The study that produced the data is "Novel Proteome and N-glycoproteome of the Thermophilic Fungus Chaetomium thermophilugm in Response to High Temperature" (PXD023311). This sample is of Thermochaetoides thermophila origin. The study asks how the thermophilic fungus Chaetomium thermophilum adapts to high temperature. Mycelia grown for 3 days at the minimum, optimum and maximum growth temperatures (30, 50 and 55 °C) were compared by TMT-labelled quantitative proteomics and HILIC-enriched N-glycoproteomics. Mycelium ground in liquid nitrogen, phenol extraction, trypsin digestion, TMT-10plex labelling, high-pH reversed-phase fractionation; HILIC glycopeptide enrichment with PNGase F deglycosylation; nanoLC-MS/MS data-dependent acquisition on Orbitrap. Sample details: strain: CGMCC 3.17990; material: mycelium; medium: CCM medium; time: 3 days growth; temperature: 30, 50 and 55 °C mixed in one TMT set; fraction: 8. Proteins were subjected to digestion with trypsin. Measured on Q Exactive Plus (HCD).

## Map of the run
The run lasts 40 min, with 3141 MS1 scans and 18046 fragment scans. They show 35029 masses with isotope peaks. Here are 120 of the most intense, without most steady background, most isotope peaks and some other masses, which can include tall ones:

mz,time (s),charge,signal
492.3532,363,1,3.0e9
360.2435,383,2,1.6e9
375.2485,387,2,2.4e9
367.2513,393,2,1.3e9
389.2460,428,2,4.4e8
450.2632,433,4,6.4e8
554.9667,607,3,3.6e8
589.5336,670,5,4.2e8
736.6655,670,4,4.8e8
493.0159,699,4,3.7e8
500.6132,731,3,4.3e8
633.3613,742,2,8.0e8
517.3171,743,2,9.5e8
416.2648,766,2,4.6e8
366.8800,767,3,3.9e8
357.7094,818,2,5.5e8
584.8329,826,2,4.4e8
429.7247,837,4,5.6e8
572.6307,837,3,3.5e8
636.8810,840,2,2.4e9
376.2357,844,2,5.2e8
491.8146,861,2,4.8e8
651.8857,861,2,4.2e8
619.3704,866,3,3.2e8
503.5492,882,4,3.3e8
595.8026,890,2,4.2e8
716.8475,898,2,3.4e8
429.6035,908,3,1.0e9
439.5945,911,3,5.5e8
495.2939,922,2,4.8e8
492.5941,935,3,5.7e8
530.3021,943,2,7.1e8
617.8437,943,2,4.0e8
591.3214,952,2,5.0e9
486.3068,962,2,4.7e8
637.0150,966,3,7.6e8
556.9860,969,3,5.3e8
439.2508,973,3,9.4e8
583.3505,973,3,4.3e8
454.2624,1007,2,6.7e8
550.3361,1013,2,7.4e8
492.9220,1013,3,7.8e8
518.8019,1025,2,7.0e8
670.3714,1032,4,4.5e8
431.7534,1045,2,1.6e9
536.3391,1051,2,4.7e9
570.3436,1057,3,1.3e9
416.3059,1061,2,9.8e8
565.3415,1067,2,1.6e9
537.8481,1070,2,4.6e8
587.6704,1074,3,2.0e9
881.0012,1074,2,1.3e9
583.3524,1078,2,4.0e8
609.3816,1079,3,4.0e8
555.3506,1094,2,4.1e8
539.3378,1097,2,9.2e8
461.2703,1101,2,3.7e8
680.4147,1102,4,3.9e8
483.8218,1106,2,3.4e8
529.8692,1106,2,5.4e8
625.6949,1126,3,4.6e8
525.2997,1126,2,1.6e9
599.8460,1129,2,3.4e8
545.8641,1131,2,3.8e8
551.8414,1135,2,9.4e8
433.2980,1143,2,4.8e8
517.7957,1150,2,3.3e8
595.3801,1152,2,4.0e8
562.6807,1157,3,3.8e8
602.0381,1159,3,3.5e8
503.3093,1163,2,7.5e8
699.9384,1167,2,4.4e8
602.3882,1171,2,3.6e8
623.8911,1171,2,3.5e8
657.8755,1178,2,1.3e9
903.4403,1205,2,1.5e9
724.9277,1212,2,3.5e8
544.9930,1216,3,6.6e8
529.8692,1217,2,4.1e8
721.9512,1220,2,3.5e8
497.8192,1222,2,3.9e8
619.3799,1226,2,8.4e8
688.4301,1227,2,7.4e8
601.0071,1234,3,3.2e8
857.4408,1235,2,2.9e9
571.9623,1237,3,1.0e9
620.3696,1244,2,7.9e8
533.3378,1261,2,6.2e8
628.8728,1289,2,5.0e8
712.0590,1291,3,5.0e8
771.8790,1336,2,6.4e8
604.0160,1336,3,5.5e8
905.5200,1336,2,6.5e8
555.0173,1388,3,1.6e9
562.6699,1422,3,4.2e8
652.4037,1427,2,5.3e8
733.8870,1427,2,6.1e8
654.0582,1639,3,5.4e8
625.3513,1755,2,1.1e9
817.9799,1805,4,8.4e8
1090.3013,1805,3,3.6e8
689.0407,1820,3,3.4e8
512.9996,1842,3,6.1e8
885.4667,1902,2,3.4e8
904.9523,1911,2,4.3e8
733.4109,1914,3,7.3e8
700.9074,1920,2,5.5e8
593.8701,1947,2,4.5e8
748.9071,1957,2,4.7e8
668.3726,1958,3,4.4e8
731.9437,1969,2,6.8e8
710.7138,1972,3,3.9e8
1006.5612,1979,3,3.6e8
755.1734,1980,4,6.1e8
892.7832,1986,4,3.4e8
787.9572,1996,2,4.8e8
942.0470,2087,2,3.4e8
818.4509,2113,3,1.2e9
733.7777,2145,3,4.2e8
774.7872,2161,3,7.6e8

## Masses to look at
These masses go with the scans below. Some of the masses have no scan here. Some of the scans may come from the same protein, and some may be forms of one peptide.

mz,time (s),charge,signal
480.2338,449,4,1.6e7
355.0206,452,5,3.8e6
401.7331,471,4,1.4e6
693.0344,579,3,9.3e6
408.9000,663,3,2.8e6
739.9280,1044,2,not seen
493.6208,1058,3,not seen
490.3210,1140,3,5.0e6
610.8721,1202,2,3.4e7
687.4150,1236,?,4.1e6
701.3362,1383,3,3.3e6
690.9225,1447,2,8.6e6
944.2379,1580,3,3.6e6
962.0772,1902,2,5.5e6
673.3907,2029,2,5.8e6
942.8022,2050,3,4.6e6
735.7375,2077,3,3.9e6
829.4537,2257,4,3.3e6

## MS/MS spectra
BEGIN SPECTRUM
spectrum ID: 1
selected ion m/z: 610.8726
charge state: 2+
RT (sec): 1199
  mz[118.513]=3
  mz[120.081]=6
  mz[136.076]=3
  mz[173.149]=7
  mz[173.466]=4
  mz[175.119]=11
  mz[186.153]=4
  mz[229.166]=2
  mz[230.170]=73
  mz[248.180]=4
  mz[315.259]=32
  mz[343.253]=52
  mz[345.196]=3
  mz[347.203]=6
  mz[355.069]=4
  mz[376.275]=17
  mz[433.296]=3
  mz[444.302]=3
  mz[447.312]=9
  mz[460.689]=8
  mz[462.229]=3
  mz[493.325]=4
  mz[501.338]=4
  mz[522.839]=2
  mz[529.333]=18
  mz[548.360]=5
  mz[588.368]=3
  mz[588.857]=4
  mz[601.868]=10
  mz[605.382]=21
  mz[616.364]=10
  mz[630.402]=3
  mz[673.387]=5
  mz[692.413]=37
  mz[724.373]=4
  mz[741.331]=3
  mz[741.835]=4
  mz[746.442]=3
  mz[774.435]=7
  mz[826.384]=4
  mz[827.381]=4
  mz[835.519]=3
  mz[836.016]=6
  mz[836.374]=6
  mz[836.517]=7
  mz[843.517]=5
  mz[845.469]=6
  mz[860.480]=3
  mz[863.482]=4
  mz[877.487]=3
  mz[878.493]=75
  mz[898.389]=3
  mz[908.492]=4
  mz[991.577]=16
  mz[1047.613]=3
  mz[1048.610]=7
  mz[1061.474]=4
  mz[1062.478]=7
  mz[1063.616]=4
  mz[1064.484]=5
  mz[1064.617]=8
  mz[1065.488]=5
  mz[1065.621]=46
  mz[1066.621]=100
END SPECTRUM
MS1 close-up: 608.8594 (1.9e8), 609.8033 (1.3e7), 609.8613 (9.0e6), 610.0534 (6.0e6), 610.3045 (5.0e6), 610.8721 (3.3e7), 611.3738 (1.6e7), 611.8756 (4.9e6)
Fragment matches:
376.275	y1
447.312	y2
548.360	y3
605.382	y4
692.413	y5
878.493	y6
343.253	b1
529.333	b2
616.364	b3
673.387	b4
774.435	b5
845.469	b6
860.480	y6-H2O
315.259	a1
501.338	a2
588.368	a3
746.442	a5
601.868	precursor-H2O++
230.170	whole tag
Proposed peptides:
* (+229.16)-IWSGTAK(+229.16)	99%
From: Amidohydrolase-related domain-containing protein (CTHT_0051770, G0SDH2, Chaetomium thermophilum)

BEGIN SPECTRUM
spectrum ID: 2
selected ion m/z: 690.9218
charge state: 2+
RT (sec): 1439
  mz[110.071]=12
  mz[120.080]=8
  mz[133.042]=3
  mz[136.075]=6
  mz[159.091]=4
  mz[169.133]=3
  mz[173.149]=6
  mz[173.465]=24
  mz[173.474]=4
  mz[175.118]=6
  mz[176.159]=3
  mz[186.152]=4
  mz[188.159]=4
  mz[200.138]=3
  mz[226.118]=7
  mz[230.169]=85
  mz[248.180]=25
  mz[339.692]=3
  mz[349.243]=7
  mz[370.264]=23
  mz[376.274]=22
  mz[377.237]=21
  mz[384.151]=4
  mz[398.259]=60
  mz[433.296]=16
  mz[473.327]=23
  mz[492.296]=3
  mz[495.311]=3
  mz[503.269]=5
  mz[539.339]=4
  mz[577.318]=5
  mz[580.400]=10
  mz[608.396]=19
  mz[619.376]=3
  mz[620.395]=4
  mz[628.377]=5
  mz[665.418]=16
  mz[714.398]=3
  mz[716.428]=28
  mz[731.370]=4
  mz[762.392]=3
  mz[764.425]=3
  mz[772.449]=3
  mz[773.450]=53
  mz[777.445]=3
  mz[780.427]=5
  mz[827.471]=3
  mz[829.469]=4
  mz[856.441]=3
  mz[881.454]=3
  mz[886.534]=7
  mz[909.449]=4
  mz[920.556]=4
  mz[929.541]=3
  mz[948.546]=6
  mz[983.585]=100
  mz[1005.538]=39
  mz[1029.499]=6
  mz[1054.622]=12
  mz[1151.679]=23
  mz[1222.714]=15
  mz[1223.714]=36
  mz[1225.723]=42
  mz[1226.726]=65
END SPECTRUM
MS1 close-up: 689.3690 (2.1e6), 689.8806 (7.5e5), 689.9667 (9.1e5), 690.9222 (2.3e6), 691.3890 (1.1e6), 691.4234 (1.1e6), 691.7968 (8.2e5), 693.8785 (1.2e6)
Fragment matches:
376.274	y1
433.296	y2
619.376	y3
716.428	y4
773.450	y5
886.534	y6
983.585	y7
492.296	y7++
1054.622	y8
398.259	b2
495.311	b3
608.396	b4
665.418	b5
948.546	b7
370.264	a2
580.400	a4
920.556	a7
159.091	imm W
230.169	whole tag
Proposed peptides:
* (+229.16)-PAPIGPWGK(+229.16)	99%
From: Peroxisomal adenine nucleotide transporter 1 (CTHT_0027420, G0S748, Chaetomium thermophilum)

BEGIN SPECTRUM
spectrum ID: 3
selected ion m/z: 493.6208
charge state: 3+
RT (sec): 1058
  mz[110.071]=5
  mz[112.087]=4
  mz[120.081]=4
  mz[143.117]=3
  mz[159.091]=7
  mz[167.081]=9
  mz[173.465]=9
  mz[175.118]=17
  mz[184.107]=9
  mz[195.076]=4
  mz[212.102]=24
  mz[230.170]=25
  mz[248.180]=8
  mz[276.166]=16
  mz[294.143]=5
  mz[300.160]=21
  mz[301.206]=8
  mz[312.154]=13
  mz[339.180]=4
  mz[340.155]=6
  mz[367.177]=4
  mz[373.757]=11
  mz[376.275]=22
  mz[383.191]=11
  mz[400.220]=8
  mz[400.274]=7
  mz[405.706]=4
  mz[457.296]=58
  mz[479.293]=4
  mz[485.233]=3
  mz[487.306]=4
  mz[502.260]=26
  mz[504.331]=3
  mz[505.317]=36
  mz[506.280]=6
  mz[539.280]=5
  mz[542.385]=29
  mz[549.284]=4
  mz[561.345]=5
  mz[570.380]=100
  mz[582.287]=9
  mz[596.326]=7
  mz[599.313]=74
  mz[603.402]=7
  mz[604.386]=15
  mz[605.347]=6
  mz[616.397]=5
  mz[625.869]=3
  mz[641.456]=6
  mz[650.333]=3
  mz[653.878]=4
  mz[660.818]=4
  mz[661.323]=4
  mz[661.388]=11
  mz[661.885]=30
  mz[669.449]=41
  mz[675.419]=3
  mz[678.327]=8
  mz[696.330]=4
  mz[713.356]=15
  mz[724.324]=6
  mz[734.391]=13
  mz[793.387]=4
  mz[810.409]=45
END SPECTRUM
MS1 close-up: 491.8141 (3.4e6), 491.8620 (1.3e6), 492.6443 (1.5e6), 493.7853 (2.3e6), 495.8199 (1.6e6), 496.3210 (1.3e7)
Fragment matches:
175.118	y1
276.166	y2
502.260	y4
599.313	y5
300.160	y5++
713.356	y6
810.409	y7
405.706	y7++
301.206	b1
400.274	b2
457.296	b3
570.380	b4
669.449	b5
485.233	y4-NH3
582.287	y5-NH3
696.330	y6-NH3
793.387	y7-NH3
542.385	a4
641.456	a5
184.107	PN-CO internal
212.102	PN internal
112.087	imm R-NH3
230.170	whole tag
Proposed peptides:
* (+229.16)-AVGIVPNPPETR	99%
From: IMP-specific 5'-nucleotidase 1 (CTHT_0011740, G0S0Z1, Chaetomium thermophilum)

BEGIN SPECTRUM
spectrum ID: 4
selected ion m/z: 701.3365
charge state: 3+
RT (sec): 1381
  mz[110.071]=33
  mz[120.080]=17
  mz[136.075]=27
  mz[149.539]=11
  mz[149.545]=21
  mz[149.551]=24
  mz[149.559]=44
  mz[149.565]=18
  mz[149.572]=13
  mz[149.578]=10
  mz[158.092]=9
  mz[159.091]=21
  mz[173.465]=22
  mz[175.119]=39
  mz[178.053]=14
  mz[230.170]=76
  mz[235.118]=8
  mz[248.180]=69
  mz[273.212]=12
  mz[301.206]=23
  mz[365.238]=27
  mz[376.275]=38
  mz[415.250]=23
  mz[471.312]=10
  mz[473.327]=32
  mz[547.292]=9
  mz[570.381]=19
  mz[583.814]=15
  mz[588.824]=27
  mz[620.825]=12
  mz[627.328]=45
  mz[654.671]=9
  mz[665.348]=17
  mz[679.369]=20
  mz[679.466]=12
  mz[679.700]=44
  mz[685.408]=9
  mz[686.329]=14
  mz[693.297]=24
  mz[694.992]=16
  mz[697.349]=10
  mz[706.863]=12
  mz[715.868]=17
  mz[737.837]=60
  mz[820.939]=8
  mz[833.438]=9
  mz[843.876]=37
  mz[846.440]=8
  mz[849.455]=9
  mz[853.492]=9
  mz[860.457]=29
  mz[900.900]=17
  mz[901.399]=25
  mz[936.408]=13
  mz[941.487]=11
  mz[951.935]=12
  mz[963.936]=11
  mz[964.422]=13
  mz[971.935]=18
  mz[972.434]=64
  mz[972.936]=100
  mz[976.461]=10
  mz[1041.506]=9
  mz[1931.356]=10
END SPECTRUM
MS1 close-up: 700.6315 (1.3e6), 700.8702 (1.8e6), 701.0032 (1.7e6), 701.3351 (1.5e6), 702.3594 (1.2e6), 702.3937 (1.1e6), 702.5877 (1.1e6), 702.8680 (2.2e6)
Fragment matches: none
Proposed peptides: no reliable match

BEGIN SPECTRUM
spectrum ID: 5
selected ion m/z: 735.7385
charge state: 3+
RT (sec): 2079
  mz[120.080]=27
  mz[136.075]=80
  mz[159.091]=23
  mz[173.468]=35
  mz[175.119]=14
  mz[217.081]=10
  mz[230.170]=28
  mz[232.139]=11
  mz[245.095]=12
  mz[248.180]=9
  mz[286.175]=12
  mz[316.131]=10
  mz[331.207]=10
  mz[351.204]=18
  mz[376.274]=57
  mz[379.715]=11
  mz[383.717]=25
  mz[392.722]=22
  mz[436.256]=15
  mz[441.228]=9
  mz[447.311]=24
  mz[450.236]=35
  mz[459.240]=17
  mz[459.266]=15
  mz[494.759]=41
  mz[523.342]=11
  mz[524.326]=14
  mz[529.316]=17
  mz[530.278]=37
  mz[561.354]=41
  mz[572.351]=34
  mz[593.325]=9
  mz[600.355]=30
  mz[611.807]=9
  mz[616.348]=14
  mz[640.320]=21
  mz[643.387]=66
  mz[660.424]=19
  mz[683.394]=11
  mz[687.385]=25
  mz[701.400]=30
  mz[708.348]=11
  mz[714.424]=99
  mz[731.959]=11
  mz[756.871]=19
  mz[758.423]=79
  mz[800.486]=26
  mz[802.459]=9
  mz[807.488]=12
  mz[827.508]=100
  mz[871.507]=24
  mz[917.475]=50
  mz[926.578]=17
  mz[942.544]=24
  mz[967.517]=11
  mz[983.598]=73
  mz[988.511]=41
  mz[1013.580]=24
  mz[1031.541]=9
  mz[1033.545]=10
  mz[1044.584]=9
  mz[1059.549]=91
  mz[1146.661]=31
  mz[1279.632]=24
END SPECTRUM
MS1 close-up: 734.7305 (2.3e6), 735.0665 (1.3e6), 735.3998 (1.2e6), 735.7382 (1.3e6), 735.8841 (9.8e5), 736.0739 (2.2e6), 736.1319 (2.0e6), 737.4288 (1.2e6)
Fragment matches:
175.119	y1
232.139	y2
331.207	y3
459.266	y4
572.351	y5
643.387	y6
714.424	y7
827.508	y8
926.578	y9
983.598	y10
1146.661	y11
529.316	b3
600.355	b4
701.400	b5
917.475	b7
988.511	b8
1059.549	b9
1279.632	b11
683.394	b5-H2O
217.081	TD internal
136.075	imm Y
230.170	whole tag
Proposed peptides:
* (+229.16)-LADATTDAAYGVLAAIQVGR	99%
From: glutaryl-CoA dehydrogenase (ETF) (CTHT_0016680, G0S2B8, Chaetomium thermophilum)

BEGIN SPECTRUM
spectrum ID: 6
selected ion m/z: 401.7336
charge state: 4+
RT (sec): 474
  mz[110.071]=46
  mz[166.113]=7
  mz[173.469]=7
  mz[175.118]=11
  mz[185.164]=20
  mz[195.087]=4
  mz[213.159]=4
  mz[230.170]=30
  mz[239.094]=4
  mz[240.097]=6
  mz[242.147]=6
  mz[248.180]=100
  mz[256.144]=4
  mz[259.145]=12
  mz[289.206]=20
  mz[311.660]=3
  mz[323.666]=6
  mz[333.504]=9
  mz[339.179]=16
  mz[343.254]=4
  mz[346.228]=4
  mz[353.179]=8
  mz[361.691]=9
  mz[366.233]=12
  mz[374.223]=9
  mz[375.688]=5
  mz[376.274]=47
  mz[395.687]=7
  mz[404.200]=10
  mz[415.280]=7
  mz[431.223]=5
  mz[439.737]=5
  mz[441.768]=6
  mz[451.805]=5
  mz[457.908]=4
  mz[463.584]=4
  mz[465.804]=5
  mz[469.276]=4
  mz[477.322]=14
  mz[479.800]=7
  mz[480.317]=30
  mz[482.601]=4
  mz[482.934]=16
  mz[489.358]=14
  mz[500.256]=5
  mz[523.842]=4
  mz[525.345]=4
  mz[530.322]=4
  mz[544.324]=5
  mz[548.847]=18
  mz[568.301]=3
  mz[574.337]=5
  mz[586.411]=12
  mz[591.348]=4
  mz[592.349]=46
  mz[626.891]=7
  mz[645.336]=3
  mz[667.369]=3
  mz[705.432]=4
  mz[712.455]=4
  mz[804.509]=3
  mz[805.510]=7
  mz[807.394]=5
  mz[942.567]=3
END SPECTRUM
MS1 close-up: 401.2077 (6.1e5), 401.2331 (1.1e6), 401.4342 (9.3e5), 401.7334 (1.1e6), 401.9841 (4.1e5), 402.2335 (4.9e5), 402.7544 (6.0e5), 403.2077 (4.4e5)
Fragment matches:
175.118	y1
166.113	y2++
259.145	y4++
323.666	y5++
343.254	b1
415.280	b3++
479.800	b4++
544.324	b5++
500.256	y4-NH3
230.170	whole tag
Proposed peptides:
* (+229.16)-IEK(+229.16)EEGERR	85%
From: CWH43-like N-terminal domain-containing protein (CTHT_0061560, G0SFC5, Chaetomium thermophilum)

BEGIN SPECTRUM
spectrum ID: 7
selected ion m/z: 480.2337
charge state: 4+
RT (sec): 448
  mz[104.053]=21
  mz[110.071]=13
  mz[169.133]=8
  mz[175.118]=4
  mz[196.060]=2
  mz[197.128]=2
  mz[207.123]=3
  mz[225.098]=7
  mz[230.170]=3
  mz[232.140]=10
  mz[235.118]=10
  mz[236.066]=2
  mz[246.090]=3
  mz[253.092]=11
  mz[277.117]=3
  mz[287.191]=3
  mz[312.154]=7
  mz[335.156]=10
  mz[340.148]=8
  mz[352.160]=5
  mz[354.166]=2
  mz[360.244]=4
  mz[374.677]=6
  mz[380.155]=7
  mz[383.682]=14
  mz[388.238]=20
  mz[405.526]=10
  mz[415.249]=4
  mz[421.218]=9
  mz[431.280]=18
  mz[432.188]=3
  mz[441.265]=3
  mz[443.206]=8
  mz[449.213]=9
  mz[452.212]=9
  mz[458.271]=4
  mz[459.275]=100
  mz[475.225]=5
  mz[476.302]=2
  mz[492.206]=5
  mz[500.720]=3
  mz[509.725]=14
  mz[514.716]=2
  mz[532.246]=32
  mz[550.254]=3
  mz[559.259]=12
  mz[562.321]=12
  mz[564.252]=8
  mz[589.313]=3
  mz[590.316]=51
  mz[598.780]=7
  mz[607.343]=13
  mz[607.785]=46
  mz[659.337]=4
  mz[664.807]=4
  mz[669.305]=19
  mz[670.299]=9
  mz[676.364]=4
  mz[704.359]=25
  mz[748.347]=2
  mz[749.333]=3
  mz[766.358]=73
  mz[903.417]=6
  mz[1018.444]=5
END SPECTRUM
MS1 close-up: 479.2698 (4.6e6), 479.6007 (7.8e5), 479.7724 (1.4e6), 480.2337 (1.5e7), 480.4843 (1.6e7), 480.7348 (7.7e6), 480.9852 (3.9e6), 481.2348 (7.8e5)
Fragment matches: none
Proposed peptides: no confident match

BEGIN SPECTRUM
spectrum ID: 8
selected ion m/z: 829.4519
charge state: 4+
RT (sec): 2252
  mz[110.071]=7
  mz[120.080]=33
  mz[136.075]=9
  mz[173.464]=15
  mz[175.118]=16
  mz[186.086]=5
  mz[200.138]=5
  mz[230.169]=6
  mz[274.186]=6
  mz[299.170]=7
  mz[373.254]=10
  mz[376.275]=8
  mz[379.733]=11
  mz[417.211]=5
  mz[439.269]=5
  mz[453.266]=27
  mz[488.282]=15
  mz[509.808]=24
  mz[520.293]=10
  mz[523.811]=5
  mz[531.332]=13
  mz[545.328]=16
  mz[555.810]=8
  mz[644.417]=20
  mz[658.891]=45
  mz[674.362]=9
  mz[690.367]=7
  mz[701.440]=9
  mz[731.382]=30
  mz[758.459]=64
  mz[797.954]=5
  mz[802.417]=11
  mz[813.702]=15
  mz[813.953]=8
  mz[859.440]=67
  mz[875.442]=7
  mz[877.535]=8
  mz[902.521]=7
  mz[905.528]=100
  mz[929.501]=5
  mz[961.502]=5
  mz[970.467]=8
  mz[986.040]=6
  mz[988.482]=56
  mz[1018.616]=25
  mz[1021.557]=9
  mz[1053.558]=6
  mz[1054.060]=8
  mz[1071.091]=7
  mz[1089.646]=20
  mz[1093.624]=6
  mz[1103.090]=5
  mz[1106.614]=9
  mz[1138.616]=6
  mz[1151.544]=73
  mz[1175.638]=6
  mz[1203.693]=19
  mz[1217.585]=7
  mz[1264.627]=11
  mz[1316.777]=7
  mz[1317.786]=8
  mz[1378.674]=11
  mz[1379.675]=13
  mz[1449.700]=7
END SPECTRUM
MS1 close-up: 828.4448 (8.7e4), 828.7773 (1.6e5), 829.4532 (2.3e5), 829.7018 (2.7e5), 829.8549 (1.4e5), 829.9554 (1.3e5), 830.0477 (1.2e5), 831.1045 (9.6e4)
Fragment matches:
175.118	y1
961.502	y14++
1053.558	y16++
1103.090	y17++
1138.616	y18++
690.367	b4
902.521	b6
520.293	b7++
555.810	b8++
929.501	y14-CH4SO++
1021.557	y16-CH4SO++
1071.091	y17-CH4SO++
1106.614	y18-CH4SO++
110.071	imm H
230.169	whole tag
1054.060	y16++ M+1
Proposed peptides:
* (+229.16)-VDVM(+15.99)IVHAVALLDELDK(+229.16)ELNVM(+15.99)AMR	45%
* (+229.16)-VDVM(+15.99)IVHAVALLDELDK(+229.16)ELNVMAM(+15.99)R	40%
From: Nucleolar protein 58 (CTHT_0006520, G0RYF6, Chaetomium thermophilum)

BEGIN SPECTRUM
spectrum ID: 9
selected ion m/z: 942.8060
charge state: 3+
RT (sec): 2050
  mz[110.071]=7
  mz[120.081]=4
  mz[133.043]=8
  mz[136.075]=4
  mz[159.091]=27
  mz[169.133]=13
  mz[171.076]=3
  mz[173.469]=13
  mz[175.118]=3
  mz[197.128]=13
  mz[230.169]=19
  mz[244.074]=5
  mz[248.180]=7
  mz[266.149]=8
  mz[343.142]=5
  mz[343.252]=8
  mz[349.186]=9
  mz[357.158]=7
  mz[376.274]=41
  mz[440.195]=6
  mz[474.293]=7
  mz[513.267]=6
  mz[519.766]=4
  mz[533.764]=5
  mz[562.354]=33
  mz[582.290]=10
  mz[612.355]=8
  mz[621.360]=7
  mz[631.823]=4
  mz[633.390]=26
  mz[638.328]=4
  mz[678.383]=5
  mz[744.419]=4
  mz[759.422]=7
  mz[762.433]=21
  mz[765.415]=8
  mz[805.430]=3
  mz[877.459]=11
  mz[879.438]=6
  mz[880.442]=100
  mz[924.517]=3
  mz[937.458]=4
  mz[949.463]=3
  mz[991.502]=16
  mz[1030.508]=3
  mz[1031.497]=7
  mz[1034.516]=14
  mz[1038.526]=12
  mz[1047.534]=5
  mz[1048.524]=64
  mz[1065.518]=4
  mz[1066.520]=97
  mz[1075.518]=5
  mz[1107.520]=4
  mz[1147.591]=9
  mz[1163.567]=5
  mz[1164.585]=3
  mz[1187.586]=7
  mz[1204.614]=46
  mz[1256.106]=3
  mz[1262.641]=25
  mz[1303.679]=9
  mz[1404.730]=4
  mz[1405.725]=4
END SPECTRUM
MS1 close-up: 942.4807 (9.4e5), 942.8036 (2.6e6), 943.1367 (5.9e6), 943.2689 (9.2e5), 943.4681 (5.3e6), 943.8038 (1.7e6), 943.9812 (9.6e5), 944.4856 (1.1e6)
Fragment matches:
376.274	y1
562.354	y2
633.390	y3
762.433	y4
877.459	y5
991.502	y6
1048.524	y7
1147.591	y8
1204.614	y9
1303.679	y10
1404.730	y11
1031.497	y16++
343.252	b1
474.293	b2
621.360	b3
678.383	b4
765.415	b5
880.442	b6
1066.520	b7
1163.567	b8
1262.641	b9
744.419	y4-H2O
1030.508	y7-H2O
1187.586	y9-NH3
1038.526	a7
169.133	PV-CO internal
197.128	PV internal
357.158	PVC(+57.02) internal
120.081	imm F
133.043	imm C(cam)
159.091	imm W
230.169	whole tag
1405.725	y11 M+1
Proposed peptides:
* (+229.16)-IMFGSDWPVC(+57.02)TVGVGNDEAWK(+229.16)	99%
From: Amidohydrolase-related domain-containing protein (CTHT_0051770, G0SDH2, Chaetomium thermophilum)

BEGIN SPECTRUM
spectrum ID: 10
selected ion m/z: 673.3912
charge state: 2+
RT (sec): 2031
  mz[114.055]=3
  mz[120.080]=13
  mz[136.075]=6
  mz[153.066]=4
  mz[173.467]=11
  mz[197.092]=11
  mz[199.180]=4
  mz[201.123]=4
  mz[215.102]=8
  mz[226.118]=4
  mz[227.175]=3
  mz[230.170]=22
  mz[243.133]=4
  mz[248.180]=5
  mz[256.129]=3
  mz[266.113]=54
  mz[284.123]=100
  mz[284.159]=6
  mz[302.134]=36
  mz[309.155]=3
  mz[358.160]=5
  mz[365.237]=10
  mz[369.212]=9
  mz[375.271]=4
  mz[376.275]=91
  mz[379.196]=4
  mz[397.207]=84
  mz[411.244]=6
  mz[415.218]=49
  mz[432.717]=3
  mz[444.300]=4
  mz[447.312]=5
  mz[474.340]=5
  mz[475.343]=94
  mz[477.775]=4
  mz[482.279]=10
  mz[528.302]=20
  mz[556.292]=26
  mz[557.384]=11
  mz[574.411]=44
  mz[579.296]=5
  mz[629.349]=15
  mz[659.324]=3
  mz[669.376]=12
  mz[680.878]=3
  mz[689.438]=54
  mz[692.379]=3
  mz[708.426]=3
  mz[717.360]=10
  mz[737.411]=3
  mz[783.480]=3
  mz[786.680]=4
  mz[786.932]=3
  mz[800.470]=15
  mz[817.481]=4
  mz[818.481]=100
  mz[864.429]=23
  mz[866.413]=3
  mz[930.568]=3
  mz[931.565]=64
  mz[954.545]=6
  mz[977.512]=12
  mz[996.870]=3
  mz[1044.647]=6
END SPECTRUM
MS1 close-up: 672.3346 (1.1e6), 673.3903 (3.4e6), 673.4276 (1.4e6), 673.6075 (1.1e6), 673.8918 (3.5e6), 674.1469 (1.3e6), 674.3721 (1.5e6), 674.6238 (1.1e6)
Fragment matches:
376.275	y1
475.343	y2
574.411	y3
689.438	y4
818.481	y5
931.565	y6
1044.647	y7
114.055	b1
215.102	b2
302.134	b3
415.218	b4
528.302	b5
557.384	y3-NH3
800.470	y5-H2O
197.092	b2-H2O
284.123	b3-H2O
397.207	b4-H2O
199.180	LI-CO internal
201.123	SL internal
227.175	LI internal
243.133	IE internal
358.160	IED internal
230.170	whole tag
Proposed peptides:
* (+42.01)-ATSLIEDVVK(+229.16)	99%
From: Non-specific serine/threonine protein kinase (CTHT_0029300, G0S842, Chaetomium thermophilum)

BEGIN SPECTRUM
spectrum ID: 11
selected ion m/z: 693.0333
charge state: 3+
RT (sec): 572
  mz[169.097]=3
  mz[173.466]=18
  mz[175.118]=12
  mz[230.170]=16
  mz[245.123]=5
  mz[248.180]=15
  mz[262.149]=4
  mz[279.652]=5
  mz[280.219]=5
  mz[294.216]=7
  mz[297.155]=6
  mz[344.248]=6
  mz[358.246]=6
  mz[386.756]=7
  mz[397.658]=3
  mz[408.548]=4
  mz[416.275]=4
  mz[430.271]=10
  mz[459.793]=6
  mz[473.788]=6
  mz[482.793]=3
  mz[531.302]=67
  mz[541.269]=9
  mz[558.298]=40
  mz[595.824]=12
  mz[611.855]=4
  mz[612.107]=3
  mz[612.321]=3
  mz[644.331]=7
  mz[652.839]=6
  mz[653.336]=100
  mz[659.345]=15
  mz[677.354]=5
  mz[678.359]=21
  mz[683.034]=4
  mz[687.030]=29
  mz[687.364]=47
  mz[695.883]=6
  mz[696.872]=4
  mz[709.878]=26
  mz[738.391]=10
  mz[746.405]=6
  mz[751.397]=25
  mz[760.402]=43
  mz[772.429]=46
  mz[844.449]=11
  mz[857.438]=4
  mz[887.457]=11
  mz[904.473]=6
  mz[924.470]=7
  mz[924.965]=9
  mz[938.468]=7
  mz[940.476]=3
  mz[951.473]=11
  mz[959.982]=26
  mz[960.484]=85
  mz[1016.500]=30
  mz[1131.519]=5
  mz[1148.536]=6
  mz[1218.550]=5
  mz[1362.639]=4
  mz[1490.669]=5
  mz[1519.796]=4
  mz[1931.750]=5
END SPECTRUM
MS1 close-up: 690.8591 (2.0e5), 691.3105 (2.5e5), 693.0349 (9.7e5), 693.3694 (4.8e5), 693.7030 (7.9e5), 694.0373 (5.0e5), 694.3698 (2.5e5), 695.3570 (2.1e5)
Fragment matches:
175.118	y1
262.149	y2
558.298	y5
279.652	y5++
659.345	y6
772.429	y7
887.457	y8
1016.500	y9
1131.519	y10
1218.550	y11
1490.669	y14
294.216	b1++
358.246	b2++
386.756	b3++
430.271	b4++
473.788	b5++
531.302	b6++
595.824	b7++
653.336	b8++
709.878	b9++
1519.796	b10
760.402	b10++
844.449	b12++
245.123	y2-NH3
541.269	y5-NH3
644.331	b8-H2O++
751.397	b10-H2O++
687.030	precursor-H2O+++
687.364	precursor-NH3+++
169.097	PA internal
297.155	PAQ internal
230.170	whole tag
Proposed peptides:
* (+229.16)-K(+229.16)QGSSDEDLTPAQSR	99%
From: BZIP domain-containing protein (CTHT_0012120, G0S127, Chaetomium thermophilum)

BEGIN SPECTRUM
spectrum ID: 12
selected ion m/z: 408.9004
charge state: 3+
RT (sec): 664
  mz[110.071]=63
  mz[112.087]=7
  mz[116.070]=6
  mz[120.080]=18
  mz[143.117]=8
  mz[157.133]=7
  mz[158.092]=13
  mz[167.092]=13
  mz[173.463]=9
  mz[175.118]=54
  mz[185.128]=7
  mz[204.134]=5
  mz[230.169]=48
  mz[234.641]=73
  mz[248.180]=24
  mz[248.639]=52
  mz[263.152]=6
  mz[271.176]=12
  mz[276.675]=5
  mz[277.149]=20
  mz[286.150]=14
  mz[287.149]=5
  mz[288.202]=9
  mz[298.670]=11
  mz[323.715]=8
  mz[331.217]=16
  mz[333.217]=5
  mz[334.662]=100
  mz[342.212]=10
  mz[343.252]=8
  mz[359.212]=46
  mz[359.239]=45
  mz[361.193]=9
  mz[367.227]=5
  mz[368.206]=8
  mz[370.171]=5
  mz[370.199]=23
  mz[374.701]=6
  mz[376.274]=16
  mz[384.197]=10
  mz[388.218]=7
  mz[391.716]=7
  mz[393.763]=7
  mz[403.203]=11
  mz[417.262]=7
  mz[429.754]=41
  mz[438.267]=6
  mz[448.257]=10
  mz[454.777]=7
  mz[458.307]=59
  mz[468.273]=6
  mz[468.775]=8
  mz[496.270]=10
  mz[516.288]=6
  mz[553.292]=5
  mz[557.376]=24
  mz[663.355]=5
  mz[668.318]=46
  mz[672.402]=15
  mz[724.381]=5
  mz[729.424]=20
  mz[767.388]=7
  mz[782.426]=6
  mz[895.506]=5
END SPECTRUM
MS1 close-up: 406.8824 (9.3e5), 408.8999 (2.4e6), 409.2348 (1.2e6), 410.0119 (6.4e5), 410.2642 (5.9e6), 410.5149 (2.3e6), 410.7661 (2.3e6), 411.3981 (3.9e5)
Fragment matches:
175.118	y1
288.202	y2
359.239	y3
458.307	y4
557.376	y5
672.402	y6
729.424	y7
359.212	b1
496.270	b2
248.639	b2++
553.292	b3
277.149	b3++
668.318	b4
334.662	b4++
767.388	b5
384.197	b5++
158.092	y1-NH3
271.176	y2-NH3
342.212	y3-NH3
331.217	a1
468.273	a2
157.133	AL-CO internal
185.128	AL internal
110.071	imm H
112.087	imm R-NH3
230.169	whole tag
Proposed peptides:
* (+229.16)-EHGDVVALR	99%
From: Uncharacterized protein (CTHT_0021780, G0S3M4, Chaetomium thermophilum)

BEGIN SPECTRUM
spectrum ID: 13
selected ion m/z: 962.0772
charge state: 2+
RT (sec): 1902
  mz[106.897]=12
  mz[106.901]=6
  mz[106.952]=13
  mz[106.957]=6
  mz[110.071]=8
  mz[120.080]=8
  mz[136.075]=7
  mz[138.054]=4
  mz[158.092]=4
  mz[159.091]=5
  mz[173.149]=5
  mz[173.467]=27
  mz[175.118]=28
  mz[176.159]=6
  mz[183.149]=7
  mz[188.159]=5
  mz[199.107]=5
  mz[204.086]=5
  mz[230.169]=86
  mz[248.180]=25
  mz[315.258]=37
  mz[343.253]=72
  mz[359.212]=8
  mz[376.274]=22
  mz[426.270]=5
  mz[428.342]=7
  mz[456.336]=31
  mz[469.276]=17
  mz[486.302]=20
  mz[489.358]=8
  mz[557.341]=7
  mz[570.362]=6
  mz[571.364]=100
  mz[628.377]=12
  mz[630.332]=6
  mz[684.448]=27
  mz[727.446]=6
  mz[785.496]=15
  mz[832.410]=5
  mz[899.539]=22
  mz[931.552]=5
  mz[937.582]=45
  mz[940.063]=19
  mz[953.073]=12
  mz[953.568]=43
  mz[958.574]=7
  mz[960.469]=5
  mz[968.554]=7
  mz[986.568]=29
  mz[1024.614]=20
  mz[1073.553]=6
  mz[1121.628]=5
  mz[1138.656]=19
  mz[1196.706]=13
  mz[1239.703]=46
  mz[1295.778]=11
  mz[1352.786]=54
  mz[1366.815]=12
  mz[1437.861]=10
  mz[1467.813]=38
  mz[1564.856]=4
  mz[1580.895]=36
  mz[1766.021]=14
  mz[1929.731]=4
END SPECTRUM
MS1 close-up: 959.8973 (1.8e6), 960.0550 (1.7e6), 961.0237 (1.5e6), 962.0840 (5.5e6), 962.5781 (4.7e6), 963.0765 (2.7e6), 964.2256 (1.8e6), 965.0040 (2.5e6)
Fragment matches:
175.118	y1
486.302	y4
557.341	y5
628.377	y6
727.446	y7
937.582	y9
1024.614	y10
1138.656	y11
1239.703	y12
1352.786	y13
1467.813	y14
1580.895	y15
343.253	b1
456.336	b2
571.364	b3
684.448	b4
785.496	b5
899.539	b6
986.568	b7
1196.706	b9
1295.778	b10
1366.815	b11
1437.861	b12
158.092	y1-NH3
469.276	y4-NH3
1121.628	y11-NH3
968.554	b7-H2O
315.258	a1
428.342	a2
958.574	a7
953.073	precursor-H2O++
953.568	precursor-NH3++
199.107	PT internal
230.169	whole tag
Proposed peptides:
* (+229.16)-IIDITNSPLVAAPTLR	99%
From: Voltage-gated chloride channel-like protein (CTHT_0070490, G0SHL8, Chaetomium thermophilum)

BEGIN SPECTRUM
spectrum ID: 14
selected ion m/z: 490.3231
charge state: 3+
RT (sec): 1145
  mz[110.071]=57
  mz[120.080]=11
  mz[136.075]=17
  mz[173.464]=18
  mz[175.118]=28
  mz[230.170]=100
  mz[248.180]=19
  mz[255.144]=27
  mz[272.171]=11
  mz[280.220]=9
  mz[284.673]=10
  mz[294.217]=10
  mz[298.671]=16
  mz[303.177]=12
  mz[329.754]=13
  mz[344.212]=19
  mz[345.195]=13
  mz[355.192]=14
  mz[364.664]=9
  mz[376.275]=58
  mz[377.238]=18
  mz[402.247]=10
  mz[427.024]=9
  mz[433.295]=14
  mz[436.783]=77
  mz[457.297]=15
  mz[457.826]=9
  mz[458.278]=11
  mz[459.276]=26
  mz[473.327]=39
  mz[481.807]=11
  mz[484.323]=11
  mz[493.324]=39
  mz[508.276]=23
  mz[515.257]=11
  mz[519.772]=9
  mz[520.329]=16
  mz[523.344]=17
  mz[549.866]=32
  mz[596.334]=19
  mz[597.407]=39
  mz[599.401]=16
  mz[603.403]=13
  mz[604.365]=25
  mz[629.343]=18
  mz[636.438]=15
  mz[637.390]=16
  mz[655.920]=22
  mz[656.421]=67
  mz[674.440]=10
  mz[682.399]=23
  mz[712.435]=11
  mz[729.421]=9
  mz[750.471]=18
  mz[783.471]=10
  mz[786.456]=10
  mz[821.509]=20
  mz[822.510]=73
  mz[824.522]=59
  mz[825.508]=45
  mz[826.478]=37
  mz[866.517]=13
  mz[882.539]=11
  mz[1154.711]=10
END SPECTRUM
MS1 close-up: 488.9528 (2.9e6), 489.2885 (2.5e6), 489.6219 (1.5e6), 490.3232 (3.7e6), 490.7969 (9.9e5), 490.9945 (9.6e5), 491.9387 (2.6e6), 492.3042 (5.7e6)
Fragment matches:
175.118	y1
272.171	y2
484.323	y4
597.407	y5
712.435	y6
783.471	y7
882.539	y8
294.217	b1++
436.783	b4++
493.324	b5++
549.866	b6++
599.401	b7++
255.144	y2-NH3
230.170	whole tag
Proposed peptides:
* (+229.16)-K(+229.16)VADIIVPR	99%
From: uridine/cytidine kinase (CTHT_0039360, G0S493, Chaetomium thermophilum)

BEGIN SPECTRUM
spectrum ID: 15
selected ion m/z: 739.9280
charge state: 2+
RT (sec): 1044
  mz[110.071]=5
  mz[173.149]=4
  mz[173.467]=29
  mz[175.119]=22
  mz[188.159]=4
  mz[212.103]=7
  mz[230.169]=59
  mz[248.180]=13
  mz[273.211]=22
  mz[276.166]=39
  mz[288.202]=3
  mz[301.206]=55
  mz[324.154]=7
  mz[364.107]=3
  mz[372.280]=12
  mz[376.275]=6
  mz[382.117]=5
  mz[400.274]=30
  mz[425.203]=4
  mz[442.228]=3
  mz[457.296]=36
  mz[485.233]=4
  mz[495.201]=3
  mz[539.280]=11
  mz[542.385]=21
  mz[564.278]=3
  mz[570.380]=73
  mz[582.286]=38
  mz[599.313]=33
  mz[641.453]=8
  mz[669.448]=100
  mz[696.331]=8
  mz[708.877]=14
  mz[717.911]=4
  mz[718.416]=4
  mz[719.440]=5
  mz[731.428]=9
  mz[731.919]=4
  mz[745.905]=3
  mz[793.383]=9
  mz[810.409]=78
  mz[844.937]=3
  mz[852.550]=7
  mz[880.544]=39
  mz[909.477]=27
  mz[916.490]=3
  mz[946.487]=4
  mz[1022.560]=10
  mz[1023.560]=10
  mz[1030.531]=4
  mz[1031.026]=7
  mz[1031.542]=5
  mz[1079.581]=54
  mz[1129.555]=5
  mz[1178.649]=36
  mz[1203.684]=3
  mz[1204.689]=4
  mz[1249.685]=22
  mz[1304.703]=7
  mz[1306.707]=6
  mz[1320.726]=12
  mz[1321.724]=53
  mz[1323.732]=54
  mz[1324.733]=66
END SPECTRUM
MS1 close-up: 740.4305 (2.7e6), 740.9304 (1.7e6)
The same neutral mass as scan 3, at another charge and at about the same time. Recurring here: scan 3's b2, b3, b4, b5, y1, y2, y5 and y7.
Fragment matches:
175.119	y1
276.166	y2
599.313	y5
810.409	y7
909.477	y8
1022.560	y9
1079.581	y10
1178.649	y11
301.206	b1
400.274	b2
457.296	b3
570.380	b4
669.448	b5
880.544	b7
1203.684	b10
485.233	y4-NH3
582.286	y5-NH3
696.331	y6-NH3
793.383	y7-NH3
273.211	a1
372.280	a2
542.385	a4
641.453	a5
852.550	a7
212.103	PN internal
324.154	PPE internal
425.203	PPET internal
230.169	whole tag
1023.560	y9 M+1
1204.689	b10 M+1
Proposed peptides:
* (+229.16)-AVGIVPNPPETR	99%
From: IMP-specific 5'-nucleotidase 1 (CTHT_0011740, G0S0Z1, Chaetomium thermophilum)

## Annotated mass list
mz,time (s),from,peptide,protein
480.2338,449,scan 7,unknown,-
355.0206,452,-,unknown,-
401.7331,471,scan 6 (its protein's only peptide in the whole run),(+229.16)-IEK(+229.16)EEGERR,CWH43-like N-terminal domain-containing protein (G0SFC5) (rests on one peptide)
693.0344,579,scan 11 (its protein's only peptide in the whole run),(+229.16)-K(+229.16)QGSSDEDLTPAQSR,BZIP domain-containing protein (G0S127) (rests on one peptide)
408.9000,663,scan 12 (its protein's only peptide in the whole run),(+229.16)-EHGDVVALR,Uncharacterized protein (G0S3M4) (rests on one peptide)
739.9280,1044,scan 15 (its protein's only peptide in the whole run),(+229.16)-AVGIVPNPPETR,IMP-specific 5'-nucleotidase 1 (G0S0Z1) (rests on one peptide)
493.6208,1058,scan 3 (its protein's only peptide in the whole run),(+229.16)-AVGIVPNPPETR,IMP-specific 5'-nucleotidase 1 (G0S0Z1) (rests on one peptide)
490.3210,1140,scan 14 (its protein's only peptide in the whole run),(+229.16)-K(+229.16)VADIIVPR,uridine/cytidine kinase (G0S493) (rests on one peptide)
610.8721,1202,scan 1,(+229.16)-IWSGTAK(+229.16),Amidohydrolase-related domain-containing protein (G0SDH2)
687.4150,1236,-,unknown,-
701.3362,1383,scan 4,unknown,-
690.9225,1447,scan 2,(+229.16)-PAPIGPWGK(+229.16),Peroxisomal adenine nucleotide transporter 1 (G0S748)
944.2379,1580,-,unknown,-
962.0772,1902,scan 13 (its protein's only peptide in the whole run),(+229.16)-IIDITNSPLVAAPTLR,Voltage-gated chloride channel-like protein (G0SHL8) (rests on one peptide)
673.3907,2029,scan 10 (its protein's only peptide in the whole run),(+42.01)-ATSLIEDVVK(+229.16),Non-specific serine/threonine protein kinase (G0S842) (rests on one peptide)
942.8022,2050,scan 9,(+229.16)-IMFGSDWPVC(+57.02)TVGVGNDEAWK(+229.16),Amidohydrolase-related domain-containing protein (G0SDH2)
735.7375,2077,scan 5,(+229.16)-LADATTDAAYGVLAAIQVGR,glutaryl-CoA dehydrogenase (ETF) (G0S2B8)
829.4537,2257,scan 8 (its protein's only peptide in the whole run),(+229.16)-VDVM(+15.99)IVHAVALLDELDK(+229.16)ELNVM(+15.99)AMR (site uncertain),Nucleolar protein 58 (G0RYF6) (rests on one peptide)

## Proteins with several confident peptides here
- Scans 1 and 9: 2 peptides of Amidohydrolase-related domain-containing protein (CTHT_0051770, G0SDH2, Chaetomium thermophilum). These scans cover residues 265-285 and 308-314 of its 320 residues.